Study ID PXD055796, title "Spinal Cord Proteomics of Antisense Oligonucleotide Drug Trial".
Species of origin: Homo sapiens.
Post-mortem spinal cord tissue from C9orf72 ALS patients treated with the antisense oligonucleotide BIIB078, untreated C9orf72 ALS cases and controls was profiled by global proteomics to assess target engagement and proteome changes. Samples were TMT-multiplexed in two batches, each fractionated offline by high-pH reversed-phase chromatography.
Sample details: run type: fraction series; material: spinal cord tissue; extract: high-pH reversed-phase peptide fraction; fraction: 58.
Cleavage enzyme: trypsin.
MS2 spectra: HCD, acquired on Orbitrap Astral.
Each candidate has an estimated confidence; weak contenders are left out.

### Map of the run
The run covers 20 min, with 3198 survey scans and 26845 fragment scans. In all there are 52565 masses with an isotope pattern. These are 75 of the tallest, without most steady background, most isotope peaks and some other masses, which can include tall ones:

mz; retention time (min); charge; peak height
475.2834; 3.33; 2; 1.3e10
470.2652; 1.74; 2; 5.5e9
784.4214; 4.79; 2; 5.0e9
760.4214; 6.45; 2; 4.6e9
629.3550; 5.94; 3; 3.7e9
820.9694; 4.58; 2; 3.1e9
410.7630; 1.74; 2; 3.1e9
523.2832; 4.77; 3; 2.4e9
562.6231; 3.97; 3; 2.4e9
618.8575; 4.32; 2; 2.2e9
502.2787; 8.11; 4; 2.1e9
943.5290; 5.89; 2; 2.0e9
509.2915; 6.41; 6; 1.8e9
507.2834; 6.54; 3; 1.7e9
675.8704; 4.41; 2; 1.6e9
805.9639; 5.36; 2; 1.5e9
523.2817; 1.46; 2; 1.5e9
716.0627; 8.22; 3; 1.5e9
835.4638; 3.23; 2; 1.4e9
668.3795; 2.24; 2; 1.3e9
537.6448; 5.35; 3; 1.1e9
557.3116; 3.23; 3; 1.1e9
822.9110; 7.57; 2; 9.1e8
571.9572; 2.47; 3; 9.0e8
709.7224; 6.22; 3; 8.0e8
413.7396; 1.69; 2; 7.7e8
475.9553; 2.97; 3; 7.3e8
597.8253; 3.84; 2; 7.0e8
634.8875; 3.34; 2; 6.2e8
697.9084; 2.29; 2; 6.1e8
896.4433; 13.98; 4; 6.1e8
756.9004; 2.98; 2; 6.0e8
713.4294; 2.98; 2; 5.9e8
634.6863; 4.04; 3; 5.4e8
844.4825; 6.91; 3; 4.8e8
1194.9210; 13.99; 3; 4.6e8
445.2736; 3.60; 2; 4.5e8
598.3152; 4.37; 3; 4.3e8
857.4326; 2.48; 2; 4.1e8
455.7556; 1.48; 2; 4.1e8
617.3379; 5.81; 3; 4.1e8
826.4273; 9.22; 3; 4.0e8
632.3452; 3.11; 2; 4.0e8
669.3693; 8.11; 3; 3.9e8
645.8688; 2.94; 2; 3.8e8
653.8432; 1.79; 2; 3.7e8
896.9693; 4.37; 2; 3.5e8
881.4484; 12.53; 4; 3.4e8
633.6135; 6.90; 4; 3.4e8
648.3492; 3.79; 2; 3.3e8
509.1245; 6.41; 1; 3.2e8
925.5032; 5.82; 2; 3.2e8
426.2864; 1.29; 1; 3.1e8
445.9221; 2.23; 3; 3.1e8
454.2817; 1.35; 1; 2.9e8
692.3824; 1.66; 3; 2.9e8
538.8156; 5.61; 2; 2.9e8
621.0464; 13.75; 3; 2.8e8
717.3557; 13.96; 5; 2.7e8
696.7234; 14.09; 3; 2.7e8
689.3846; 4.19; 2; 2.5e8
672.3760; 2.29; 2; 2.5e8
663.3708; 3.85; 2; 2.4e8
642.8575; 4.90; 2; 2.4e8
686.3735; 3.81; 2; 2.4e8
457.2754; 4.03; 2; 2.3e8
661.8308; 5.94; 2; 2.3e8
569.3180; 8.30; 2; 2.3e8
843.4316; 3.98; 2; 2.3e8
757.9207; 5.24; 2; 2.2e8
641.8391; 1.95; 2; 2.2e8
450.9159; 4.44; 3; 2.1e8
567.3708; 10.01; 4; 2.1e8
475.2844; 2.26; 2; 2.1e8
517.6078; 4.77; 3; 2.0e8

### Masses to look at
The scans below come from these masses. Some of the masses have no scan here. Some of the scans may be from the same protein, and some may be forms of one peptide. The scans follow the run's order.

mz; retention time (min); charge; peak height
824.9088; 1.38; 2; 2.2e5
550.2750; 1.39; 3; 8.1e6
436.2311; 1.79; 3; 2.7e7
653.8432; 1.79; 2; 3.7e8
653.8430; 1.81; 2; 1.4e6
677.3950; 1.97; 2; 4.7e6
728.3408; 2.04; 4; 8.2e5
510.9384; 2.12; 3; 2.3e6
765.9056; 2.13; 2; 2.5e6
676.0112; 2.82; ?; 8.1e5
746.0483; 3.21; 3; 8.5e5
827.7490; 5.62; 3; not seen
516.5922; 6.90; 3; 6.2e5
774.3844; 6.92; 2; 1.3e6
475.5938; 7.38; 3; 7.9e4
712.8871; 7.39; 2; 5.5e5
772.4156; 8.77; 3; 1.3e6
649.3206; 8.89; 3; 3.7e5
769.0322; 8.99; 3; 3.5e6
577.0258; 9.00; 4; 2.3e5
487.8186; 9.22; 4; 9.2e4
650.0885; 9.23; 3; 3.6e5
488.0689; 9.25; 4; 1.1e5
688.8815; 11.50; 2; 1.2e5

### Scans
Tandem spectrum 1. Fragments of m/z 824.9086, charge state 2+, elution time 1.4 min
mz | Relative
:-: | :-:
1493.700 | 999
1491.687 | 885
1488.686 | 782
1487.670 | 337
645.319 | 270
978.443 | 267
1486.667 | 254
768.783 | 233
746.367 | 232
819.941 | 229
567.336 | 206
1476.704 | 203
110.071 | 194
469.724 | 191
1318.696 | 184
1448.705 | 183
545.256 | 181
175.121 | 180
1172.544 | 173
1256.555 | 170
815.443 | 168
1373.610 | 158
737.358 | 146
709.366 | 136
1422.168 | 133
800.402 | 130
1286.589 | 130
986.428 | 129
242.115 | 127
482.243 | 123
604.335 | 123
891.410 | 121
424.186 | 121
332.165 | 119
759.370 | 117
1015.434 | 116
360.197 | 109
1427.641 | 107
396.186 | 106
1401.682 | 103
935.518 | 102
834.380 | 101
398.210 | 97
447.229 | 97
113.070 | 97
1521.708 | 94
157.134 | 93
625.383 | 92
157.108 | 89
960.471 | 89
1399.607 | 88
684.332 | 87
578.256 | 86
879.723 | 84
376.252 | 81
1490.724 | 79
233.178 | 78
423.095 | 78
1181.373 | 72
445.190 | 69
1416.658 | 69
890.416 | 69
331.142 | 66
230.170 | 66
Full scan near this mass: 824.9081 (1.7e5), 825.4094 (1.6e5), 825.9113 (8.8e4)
Leading candidate: [TMTpro]-ATGHSGGGC[Carbamidomethyl]ISQGR [almost certain, 99%]
Peak labels: immonium H at 110.071 | y1-H2O at 157.108 | y1 at 175.121 | internal GC[Carbamidomethyl]I at 331.142 | y3 at 360.197 | b1 at 376.252 | y4 at 447.229 | b9 2+ at 545.256 | y12-NH3 2+ at 578.256 | b11 2+ at 645.319 | y7-H2O at 759.370 | b6 at 815.443 | y8 at 834.380 | y9 at 891.410 | y10 at 978.443 | y12 at 1172.544 | y13-NH3 at 1256.555

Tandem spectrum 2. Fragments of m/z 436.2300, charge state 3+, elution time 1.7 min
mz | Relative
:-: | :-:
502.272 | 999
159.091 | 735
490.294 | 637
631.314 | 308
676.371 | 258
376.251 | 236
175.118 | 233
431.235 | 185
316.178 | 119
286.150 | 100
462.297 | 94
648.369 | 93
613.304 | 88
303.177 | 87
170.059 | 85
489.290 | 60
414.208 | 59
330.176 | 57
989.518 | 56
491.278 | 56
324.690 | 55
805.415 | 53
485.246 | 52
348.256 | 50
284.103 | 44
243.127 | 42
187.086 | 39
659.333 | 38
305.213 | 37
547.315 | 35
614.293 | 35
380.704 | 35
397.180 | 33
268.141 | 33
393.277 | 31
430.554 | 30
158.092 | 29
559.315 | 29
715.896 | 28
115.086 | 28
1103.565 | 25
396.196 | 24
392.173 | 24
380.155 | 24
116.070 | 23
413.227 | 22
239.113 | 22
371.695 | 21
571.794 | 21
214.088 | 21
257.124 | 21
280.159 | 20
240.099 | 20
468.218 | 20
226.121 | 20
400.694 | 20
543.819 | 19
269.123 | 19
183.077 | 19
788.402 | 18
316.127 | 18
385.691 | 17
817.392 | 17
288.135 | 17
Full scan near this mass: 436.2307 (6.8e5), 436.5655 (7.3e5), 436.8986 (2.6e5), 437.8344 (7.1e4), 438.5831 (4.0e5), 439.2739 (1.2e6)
Leading candidate: [TMTpro]-ANWEAQQR [almost certain, 99%]
Peak labels: y1-NH3 at 158.092 | immonium W at 159.091 | y1 at 175.118 | y4-NH3 2+ at 243.127 | internal QQ at 257.124 | y2-NH3 at 286.150 | internal WE-CO at 288.135 | y2 at 303.177 | cleaved tag at 305.213 | internal WE at 316.127 | a1 at 348.256 | b1 at 376.251 | y3-H2O at 413.227 | y3-NH3 at 414.208 | precursor-NH3 3+ at 430.554 | y3 at 431.235 | a2 at 462.297 | y4-NH3 at 485.246 | b2 at 490.294 | y4 at 502.272 | y5-H2O at 613.304 | y5-NH3 at 614.293 | y5 at 631.314 | b3 at 676.371 | b4 at 805.415 | y6 at 817.392

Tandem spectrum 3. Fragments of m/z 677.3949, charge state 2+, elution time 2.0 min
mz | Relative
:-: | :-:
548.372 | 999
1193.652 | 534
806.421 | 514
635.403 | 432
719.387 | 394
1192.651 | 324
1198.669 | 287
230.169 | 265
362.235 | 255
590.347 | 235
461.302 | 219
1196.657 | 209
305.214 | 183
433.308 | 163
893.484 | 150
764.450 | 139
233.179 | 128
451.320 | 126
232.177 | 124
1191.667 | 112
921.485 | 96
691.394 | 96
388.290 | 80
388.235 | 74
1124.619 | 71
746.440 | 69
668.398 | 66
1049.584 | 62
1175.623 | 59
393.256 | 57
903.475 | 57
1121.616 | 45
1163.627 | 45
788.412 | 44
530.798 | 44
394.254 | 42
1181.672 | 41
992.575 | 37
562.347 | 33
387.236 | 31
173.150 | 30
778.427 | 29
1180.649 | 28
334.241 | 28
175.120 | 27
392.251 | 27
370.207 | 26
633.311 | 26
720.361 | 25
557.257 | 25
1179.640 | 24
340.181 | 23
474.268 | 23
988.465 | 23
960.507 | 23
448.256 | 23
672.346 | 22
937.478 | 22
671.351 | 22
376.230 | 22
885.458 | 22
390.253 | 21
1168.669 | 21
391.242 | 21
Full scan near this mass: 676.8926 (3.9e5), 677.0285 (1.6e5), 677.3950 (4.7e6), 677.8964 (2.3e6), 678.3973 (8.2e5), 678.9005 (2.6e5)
Leading candidate: [TMTpro]-GVEESPK[TMTpro] [almost certain, 99%]
Peak labels: cleaved tag at 305.214 | a1 at 334.241 | b1 at 362.235 | a2 at 433.308 | y1 at 451.320 | b2 at 461.302 | y2 at 548.372 | a3 at 562.347 | b3 at 590.347 | y3 at 635.403 | precursor-H2O 2+ at 668.398 | a4 at 691.394 | b4 at 719.387 | y4-H2O at 746.440 | y4 at 764.450 | a5 at 778.427 | b5-H2O at 788.412 | b5 at 806.421 | b6-H2O at 885.458 | y5 at 893.484 | b6 at 903.475

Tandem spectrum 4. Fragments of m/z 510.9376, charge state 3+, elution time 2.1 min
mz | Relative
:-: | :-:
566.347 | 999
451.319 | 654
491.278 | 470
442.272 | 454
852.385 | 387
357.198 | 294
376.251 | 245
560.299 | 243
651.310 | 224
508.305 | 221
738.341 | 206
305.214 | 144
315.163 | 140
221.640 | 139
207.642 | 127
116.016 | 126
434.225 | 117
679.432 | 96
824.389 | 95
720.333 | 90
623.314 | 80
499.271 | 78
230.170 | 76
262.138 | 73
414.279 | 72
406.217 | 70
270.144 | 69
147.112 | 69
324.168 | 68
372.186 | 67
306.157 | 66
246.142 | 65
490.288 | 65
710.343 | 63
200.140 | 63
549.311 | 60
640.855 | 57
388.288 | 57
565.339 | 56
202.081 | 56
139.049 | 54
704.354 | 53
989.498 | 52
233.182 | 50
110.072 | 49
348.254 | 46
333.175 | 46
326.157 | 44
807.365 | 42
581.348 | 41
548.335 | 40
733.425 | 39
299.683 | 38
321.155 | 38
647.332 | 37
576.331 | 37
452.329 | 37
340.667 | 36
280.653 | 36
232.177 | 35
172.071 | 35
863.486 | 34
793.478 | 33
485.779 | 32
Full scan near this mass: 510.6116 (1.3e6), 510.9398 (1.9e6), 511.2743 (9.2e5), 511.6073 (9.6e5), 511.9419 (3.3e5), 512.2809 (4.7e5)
Leading candidate: [TMTpro]-ADC[Carbamidomethyl]SNIDK[TMTpro] [almost certain, 99%]
Peak labels: internal SN at 202.081 | cleaved tag at 305.214 | a1 at 348.254 | b1 at 376.251 | y1 at 451.319 | b2 at 491.278 | y2-H2O at 548.335 | y2 at 566.347 | a3 at 623.314 | b3 at 651.310 | y3 at 679.432 | a4 at 710.343 | b4-H2O at 720.333 | b4 at 738.341 | y4 at 793.478 | a5 at 824.389 | b5 at 852.385 | y5-NH3 at 863.486

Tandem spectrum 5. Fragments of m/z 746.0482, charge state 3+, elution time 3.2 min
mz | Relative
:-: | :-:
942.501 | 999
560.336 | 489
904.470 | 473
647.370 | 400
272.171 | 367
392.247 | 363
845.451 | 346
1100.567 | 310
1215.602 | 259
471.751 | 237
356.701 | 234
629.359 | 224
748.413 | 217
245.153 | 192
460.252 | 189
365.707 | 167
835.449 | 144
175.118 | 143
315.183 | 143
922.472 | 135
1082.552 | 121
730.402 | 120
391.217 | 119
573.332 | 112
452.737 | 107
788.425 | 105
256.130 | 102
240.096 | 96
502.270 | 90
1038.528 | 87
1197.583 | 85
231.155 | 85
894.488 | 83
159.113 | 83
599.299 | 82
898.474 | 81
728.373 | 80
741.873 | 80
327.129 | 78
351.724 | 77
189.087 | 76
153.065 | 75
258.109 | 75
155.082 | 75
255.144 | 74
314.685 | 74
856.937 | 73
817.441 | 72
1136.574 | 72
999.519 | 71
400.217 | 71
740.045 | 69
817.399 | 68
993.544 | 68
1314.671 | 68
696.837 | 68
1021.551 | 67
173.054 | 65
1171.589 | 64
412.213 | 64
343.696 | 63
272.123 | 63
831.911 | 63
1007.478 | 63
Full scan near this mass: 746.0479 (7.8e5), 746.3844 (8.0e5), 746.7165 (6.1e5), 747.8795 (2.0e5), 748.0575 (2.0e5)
Leading candidate: [TMTpro]-SPASTSSVN[Deamidated]GTPGSQLSTPR [almost certain, 99%]
Peak labels: internal PG at 155.082 | internal N[Deamidated]G at 173.054 | y1 at 175.118 | internal ST at 189.087 | y2-NH3 at 255.144 | internal PAS at 256.130 | internal VN[Deamidated]G at 272.123 | y2 at 272.171 | b1 at 392.247 | y4 at 460.252 | y9 2+ at 471.751 | b3 at 560.336 | y5 at 573.332 | y12-H2O 2+ at 599.299 | b4-H2O at 629.359 | b4 at 647.370 | b5-H2O at 730.402 | precursor-H2O 3+ at 740.045 | b5 at 748.413 | y7 at 788.425 | b6-H2O at 817.441 | b6 at 835.449 | y8 at 845.451 | a7 at 894.488 | b7-H2O at 904.470 | b7 at 922.472 | y9 at 942.501 | b8 at 1021.551 | y11-H2O at 1082.552 | y11 at 1100.567 | b9 at 1136.574 | y12-H2O at 1197.583 | y12 at 1215.602 | y13 at 1314.671

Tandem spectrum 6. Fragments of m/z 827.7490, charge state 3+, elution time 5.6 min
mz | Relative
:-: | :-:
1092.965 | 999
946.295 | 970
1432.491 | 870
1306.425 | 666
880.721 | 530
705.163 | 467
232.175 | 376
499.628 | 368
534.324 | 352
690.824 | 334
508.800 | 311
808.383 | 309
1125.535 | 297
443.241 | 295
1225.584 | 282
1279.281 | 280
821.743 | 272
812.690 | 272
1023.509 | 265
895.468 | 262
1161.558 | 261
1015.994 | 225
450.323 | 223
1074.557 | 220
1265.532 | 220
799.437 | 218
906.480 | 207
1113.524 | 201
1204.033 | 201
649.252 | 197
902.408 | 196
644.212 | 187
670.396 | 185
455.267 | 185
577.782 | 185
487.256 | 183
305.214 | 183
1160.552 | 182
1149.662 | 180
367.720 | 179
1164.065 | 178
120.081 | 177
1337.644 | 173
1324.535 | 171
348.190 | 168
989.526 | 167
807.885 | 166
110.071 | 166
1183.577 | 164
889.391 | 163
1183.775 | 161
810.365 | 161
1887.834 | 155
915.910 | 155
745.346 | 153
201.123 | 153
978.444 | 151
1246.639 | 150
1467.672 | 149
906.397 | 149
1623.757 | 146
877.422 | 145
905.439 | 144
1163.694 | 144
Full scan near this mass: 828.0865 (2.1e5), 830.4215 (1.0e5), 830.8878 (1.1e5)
Leading candidate: [TMTpro]-GLC[Carbamidomethyl]RDEEDTSFESLSK[TMTpro] [highly likely, 90%]
Peak labels: immonium F at 120.081 | cleaved tag at 305.214 | b9 2+ at 690.824 | precursor-H2O 3+ at 821.743 | b5 at 906.480 | b13 2+ at 915.910 | b10 at 1467.672

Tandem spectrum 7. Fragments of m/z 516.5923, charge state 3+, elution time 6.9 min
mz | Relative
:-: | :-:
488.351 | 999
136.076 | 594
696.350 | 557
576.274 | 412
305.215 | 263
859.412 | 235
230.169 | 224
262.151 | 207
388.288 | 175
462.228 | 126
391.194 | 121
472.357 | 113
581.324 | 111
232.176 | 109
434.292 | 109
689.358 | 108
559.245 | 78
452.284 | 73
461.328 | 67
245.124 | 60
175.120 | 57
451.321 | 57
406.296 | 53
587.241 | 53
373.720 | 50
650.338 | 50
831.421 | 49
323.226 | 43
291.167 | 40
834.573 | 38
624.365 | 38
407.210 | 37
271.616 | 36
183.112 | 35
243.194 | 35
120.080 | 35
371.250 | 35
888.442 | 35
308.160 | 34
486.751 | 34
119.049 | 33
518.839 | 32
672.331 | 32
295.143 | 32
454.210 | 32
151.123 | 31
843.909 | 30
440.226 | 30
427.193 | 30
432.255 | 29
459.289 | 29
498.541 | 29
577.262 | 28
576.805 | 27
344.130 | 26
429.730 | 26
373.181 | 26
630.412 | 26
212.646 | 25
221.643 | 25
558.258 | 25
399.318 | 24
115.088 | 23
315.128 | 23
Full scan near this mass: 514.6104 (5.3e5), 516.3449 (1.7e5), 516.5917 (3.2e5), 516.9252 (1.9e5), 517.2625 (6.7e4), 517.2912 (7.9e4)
Leading candidate: [TMTpro]-FEDYLNAESR [almost certain, 99%]
Peak labels: immonium F at 120.080 | immonium Y at 136.076 | y1 at 175.120 | y2-NH3 at 245.124 | y2 at 262.151 | cleaved tag at 305.215 | internal NAE at 315.128 | y3-H2O at 373.181 | y3 at 391.194 | b1 at 452.284 | y4 at 462.228 | y5-H2O at 558.258 | y5-NH3 at 559.245 | y5 at 576.274 | b2 at 581.324 | y6-NH3 at 672.331 | y6 at 689.358 | b3 at 696.350 | a4 at 831.421 | b4 at 859.412

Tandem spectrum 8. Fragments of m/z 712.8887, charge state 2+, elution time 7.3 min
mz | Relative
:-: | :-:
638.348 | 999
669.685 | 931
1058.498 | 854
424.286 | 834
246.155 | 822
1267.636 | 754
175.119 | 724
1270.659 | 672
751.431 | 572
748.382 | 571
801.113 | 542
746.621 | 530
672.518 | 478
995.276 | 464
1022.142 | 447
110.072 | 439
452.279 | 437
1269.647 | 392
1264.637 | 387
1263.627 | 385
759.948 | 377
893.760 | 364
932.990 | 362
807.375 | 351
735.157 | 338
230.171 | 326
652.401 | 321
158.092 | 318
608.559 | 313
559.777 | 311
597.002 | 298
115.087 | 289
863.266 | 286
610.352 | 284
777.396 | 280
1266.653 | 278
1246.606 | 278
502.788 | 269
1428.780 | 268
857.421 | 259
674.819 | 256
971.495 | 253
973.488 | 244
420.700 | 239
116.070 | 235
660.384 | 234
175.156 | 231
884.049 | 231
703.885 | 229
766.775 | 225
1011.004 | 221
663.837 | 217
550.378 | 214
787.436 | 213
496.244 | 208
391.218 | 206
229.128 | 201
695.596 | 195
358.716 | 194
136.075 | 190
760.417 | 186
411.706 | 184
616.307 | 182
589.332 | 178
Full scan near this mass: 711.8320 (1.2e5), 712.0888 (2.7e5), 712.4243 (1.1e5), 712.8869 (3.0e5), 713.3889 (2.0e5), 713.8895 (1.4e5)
Leading candidate: [TMTpro]-FGELVAEEAR [almost certain, 98%]
Peak labels: y1-NH3 at 158.092 | y1 at 175.119 | y2-NH3 at 229.128 | y2 at 246.155 | a1 at 424.286 | b1 at 452.279 | a3 at 610.352 | b3 at 638.348 | precursor-H2O 2+ at 703.885 | b4 at 751.431 | y7 at 787.436 | y9 at 973.488

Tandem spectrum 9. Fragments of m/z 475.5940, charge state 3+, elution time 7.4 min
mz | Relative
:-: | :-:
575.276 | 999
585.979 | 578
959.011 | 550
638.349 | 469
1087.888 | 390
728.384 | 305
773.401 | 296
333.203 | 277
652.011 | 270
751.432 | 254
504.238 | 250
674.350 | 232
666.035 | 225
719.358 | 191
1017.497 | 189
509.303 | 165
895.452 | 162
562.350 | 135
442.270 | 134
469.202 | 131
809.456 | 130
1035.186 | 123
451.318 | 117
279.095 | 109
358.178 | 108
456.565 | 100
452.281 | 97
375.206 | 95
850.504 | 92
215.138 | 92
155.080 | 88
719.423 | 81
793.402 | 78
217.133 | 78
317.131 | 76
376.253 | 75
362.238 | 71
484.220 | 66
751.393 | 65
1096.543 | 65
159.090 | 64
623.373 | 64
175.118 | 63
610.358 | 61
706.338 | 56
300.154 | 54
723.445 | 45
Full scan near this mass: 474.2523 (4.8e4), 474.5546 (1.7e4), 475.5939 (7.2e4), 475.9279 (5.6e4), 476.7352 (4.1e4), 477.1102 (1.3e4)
Same neutral mass as scan 8, at another charge and at about the same time. The peaks in common include scan 8's b1, b3, b4 and y1.
Leading candidate: [TMTpro]-FGELVAEEAR [almost certain, 99%]
Peak labels: y1 at 175.118 | internal GEL at 300.154 | y3-NH3 at 358.178 | y3 at 375.206 | b1 at 452.281 | y4 at 504.238 | b2 at 509.303 | y5 at 575.276 | a3 at 610.358 | b3 at 638.349 | y6 at 674.350 | b4 at 751.432 | b5 at 850.504

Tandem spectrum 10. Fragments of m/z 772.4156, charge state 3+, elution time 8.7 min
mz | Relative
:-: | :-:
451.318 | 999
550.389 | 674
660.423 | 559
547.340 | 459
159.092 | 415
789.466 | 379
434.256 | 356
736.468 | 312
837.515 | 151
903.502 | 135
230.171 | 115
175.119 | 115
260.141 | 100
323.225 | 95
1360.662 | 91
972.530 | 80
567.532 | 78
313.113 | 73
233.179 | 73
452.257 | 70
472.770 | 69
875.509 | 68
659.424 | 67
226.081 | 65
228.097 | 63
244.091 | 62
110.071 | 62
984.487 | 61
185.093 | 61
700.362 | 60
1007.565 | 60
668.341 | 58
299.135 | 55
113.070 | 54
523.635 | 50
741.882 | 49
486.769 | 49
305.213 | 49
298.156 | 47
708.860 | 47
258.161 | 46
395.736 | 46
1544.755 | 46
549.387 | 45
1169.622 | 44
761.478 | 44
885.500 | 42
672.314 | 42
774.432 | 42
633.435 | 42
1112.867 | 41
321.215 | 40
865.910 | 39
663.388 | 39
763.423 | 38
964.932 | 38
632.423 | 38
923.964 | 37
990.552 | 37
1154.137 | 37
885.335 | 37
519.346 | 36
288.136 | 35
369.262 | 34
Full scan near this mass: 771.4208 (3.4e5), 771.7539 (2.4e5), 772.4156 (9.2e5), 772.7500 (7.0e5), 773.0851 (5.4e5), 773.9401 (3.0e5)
Leading candidate: [TMTpro]-ELIENSRDDTTWVK[TMTpro] with an M+1 precursor [highly likely, 90%]
Peak labels: immonium W at 159.092 | internal EN-H2O at 226.081 | internal EN at 244.091 | internal TW-CO at 260.141 | internal TW at 288.136 | cleaved tag at 305.213 | b1 at 434.256 | y1 at 451.318 | a2 at 519.346 | b2 at 547.340 | y2 at 550.389 | a3 at 632.423 | b3 at 660.423 | y3 at 736.468 | b4 at 789.466 | y4 at 837.515 | a5 at 875.509 | b5-H2O at 885.500 | b5 at 903.502 | b13-NH3 2+ at 923.964 | b6-H2O at 972.530 | b6 at 990.552

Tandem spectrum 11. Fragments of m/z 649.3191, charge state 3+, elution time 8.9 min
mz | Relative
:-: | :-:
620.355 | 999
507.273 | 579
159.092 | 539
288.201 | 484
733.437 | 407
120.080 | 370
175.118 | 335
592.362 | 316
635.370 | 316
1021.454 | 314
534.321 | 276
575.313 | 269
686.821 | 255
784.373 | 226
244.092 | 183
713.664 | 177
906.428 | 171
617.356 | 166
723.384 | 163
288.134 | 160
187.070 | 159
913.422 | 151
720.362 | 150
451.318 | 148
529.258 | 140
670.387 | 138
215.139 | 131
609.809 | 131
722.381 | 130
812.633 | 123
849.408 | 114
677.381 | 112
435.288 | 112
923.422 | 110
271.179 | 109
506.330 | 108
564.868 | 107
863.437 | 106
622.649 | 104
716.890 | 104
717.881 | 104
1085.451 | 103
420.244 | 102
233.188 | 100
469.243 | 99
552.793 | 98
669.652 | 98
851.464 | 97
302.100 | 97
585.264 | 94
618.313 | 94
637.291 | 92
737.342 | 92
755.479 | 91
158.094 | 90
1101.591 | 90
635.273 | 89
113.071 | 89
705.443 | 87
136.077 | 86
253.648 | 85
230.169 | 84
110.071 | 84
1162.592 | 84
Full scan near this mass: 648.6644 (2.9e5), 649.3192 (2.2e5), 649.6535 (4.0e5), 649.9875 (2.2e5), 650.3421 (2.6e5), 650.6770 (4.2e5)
Leading candidate: [TMTpro]-DSLLQDGEFSM[Oxidation]DLR [almost certain, 99%]
Peak labels: immonium F at 120.080 | y1-NH3 at 158.094 | y1 at 175.118 | y2-NH3 at 271.179 | y2 at 288.201 | internal DGE at 302.100 | b1 at 420.244 | b2 at 507.273 | a3 at 592.362 | b3 at 620.355 | y5 at 637.291 | a4 at 705.443 | y6-CH4SO at 720.362 | b4 at 733.437 | y6 at 784.373 | y7-CH4SO at 849.408 | y8-CH4SO at 906.428 | y7 at 913.422 | y9-CH4SO at 1021.454 | y9 at 1085.451 | b8 at 1162.592

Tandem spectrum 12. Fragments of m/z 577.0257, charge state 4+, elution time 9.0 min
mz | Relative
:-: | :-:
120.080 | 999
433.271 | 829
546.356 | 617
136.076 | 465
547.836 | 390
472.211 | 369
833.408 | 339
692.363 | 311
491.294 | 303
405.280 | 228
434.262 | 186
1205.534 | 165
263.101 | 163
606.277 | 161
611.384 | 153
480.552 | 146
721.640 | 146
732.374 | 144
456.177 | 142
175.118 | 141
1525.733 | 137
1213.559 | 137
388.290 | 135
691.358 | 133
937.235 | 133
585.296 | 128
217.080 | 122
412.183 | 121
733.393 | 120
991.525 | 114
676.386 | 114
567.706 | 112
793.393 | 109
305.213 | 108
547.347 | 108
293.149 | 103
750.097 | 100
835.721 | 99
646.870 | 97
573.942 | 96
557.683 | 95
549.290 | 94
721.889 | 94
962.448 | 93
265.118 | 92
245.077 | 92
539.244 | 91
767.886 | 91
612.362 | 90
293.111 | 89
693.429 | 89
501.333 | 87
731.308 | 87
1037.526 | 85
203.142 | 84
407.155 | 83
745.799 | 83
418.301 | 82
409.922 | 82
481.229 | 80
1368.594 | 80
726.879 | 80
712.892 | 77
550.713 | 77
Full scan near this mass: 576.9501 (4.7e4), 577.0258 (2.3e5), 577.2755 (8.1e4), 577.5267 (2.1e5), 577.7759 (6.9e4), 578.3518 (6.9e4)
Leading candidate: [TMTpro]-QIFDEYENETFLC[Carbamidomethyl]HR [almost certain, 99%]
Peak labels: immonium F at 120.080 | immonium Y at 136.076 | y1 at 175.118 | internal DE-CO at 217.080 | internal DE at 245.077 | internal FD at 263.101 | internal EY-CO at 265.118 | internal EY at 293.111 | y4 2+ at 293.149 | cleaved tag at 305.213 | a1 at 405.280 | internal YEN at 407.155 | b1 at 433.271 | y3 at 472.211 | b2 at 546.356 | y4 at 585.296 | b3 at 693.429 | y6 at 833.408 | y7 at 962.448 | y9 at 1205.534 | y10 at 1368.594

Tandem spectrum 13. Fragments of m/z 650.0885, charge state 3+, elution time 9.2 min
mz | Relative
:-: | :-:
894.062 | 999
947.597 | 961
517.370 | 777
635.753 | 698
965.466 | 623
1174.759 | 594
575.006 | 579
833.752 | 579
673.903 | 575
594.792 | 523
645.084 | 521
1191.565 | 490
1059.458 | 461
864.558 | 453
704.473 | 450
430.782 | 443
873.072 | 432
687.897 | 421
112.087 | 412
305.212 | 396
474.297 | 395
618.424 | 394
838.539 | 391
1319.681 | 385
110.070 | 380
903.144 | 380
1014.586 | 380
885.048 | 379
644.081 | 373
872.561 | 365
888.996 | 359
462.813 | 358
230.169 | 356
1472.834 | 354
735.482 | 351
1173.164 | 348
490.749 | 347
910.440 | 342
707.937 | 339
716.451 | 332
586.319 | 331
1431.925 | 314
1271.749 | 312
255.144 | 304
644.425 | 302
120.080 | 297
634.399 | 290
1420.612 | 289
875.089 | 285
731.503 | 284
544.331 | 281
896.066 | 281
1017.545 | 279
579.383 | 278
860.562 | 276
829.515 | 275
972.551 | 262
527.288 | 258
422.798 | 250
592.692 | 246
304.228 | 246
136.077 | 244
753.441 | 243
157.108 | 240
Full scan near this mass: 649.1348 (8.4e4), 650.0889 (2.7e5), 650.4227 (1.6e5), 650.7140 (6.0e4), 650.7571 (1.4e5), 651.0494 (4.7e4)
Leading candidate: [TMTpro]-LVTIIRSGVK[TMTpro]PR with an M+1 precursor [highly likely, 90%]
Peak labels: immonium R-NH3 at 112.087 | y1-H2O at 157.108 | y2-NH3 at 255.144 | cleaved tag at 305.212 | y5 2+ at 430.782 | y6 2+ at 474.297 | b2 at 517.370 | b3 at 618.424 | precursor-NH3 3+ at 644.081 | y3 at 704.473 | b4 at 731.503 | y5 at 860.562 | y6 at 947.597

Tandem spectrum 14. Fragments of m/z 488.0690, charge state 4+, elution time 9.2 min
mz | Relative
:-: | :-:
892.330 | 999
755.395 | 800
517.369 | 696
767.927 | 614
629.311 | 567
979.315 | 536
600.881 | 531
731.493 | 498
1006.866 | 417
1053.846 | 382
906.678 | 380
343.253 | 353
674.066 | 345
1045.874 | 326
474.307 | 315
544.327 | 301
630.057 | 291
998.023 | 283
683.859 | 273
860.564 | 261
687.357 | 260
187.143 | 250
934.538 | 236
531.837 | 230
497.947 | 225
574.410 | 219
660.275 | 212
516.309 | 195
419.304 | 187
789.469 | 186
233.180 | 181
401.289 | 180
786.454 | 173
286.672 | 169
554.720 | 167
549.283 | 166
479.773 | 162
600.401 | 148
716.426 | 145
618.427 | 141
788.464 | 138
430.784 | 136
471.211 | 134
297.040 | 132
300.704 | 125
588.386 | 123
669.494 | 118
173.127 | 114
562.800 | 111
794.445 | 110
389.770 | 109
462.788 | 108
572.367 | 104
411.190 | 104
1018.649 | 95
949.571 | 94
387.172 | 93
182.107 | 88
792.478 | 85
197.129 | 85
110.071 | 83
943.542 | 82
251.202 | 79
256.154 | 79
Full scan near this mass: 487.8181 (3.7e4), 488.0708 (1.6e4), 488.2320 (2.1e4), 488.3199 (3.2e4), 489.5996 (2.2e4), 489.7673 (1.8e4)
Leading candidate: no peptide assigned

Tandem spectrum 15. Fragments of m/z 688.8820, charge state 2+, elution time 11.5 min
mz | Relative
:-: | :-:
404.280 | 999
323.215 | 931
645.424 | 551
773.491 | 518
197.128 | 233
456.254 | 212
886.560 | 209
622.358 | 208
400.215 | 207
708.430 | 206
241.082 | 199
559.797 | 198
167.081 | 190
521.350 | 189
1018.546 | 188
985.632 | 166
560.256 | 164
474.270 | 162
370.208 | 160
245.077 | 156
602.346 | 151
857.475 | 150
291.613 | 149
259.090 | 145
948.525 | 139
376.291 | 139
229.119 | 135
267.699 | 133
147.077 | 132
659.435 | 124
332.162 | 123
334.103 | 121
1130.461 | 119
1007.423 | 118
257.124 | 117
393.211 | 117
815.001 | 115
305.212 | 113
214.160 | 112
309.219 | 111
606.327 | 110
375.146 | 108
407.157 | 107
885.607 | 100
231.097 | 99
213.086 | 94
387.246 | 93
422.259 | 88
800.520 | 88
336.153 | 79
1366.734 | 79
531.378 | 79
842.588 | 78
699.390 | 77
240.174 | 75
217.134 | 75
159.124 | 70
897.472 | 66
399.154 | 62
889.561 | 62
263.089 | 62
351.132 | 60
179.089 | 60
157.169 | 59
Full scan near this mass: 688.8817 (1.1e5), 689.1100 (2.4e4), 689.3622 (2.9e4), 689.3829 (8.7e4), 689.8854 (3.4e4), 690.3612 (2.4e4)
Leading candidate: [TMTpro]-VLQQLVEED [almost certain, 99%]
Peak labels: y2-H2O at 245.077 | y2 at 263.089 | cleaved tag at 305.212 | internal LQQ at 370.208 | a1 at 376.291 | b1 at 404.280 | b3 at 645.424 | b4 at 773.491 | b5 at 886.560 | b6 at 985.632

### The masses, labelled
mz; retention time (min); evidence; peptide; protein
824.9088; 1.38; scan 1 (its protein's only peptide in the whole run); [TMTpro]-ATGHSGGGC[Carbamidomethyl]ISQGR; FN3KRP (rests on one peptide)
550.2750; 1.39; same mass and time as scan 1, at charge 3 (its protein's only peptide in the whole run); [TMTpro]-ATGHSGGGC[Carbamidomethyl]ISQGR; FN3KRP (rests on one peptide)
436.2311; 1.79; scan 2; [TMTpro]-ANWEAQQR; SEPTIN7
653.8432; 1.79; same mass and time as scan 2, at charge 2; [TMTpro]-ANWEAQQR; SEPTIN7
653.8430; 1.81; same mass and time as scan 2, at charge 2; [TMTpro]-ANWEAQQR; SEPTIN7
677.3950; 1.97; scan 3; [TMTpro]-GVEESPK[TMTpro]; PRRT2
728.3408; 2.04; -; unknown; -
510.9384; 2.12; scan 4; [TMTpro]-ADC[Carbamidomethyl]SNIDK[TMTpro]; MOB4
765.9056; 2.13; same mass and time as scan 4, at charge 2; [TMTpro]-ADC[Carbamidomethyl]SNIDK[TMTpro]; MOB4
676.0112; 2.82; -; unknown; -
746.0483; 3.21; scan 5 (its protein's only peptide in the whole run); [TMTpro]-SPASTSSVN[Deamidated]GTPGSQLSTPR; DCLK1 (rests on one peptide)
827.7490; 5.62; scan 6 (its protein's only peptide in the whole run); [TMTpro]-GLC[Carbamidomethyl]RDEEDTSFESLSK[TMTpro]; TANK (rests on one peptide)
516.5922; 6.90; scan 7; [TMTpro]-FEDYLNAESR; SEPTIN7
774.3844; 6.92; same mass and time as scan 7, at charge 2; [TMTpro]-FEDYLNAESR; SEPTIN7
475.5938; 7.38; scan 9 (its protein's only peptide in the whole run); [TMTpro]-FGELVAEEAR; ABCD1 (rests on one peptide)
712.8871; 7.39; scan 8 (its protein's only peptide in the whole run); [TMTpro]-FGELVAEEAR; ABCD1 (rests on one peptide)
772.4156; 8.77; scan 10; [TMTpro]-ELIENSRDDTTWVK[TMTpro] with an M+1 precursor; MACF1
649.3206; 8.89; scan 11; [TMTpro]-DSLLQDGEFSM[Oxidation]DLR; PFN1
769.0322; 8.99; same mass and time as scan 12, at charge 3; [TMTpro]-QIFDEYENETFLC[Carbamidomethyl]HR; MOB4
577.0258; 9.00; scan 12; [TMTpro]-QIFDEYENETFLC[Carbamidomethyl]HR; MOB4
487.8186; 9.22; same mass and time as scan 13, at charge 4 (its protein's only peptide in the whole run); [TMTpro]-LVTIIRSGVK[TMTpro]PR with an M+1 precursor; DCLK1 (or a close relative) (rests on one peptide)
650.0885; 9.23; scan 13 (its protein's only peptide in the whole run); [TMTpro]-LVTIIRSGVK[TMTpro]PR with an M+1 precursor; DCLK1 (or a close relative) (rests on one peptide)
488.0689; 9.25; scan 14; unknown; -
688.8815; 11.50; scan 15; [TMTpro]-VLQQLVEED; PRRT2

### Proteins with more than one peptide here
- Scans 2 and 7: 2 peptides of Septin-7 (SEPTIN7, Q16181). These scans cover residues 138-147 and 409-416 of its 437 residues.
- Scans 3 and 15: 2 peptides of Proline-rich transmembrane protein 2 (PRRT2, Q7Z6L0). These scans cover residues 13-19 and 218-226 of its 340 residues.
- Scans 4 and 12: 2 peptides of MOB-like protein phocein (MOB4, Q9Y3A3). These scans cover residues 49-56 and 176-190 of its 225 residues.
- Scans 5 and 13: 2 peptides of Serine/threonine-protein kinase DCLK1 (DCLK1, O15075). These scans cover residues 187-198 and 307-326 of its 740 residues. 1 of the peptides could also come from a close relative.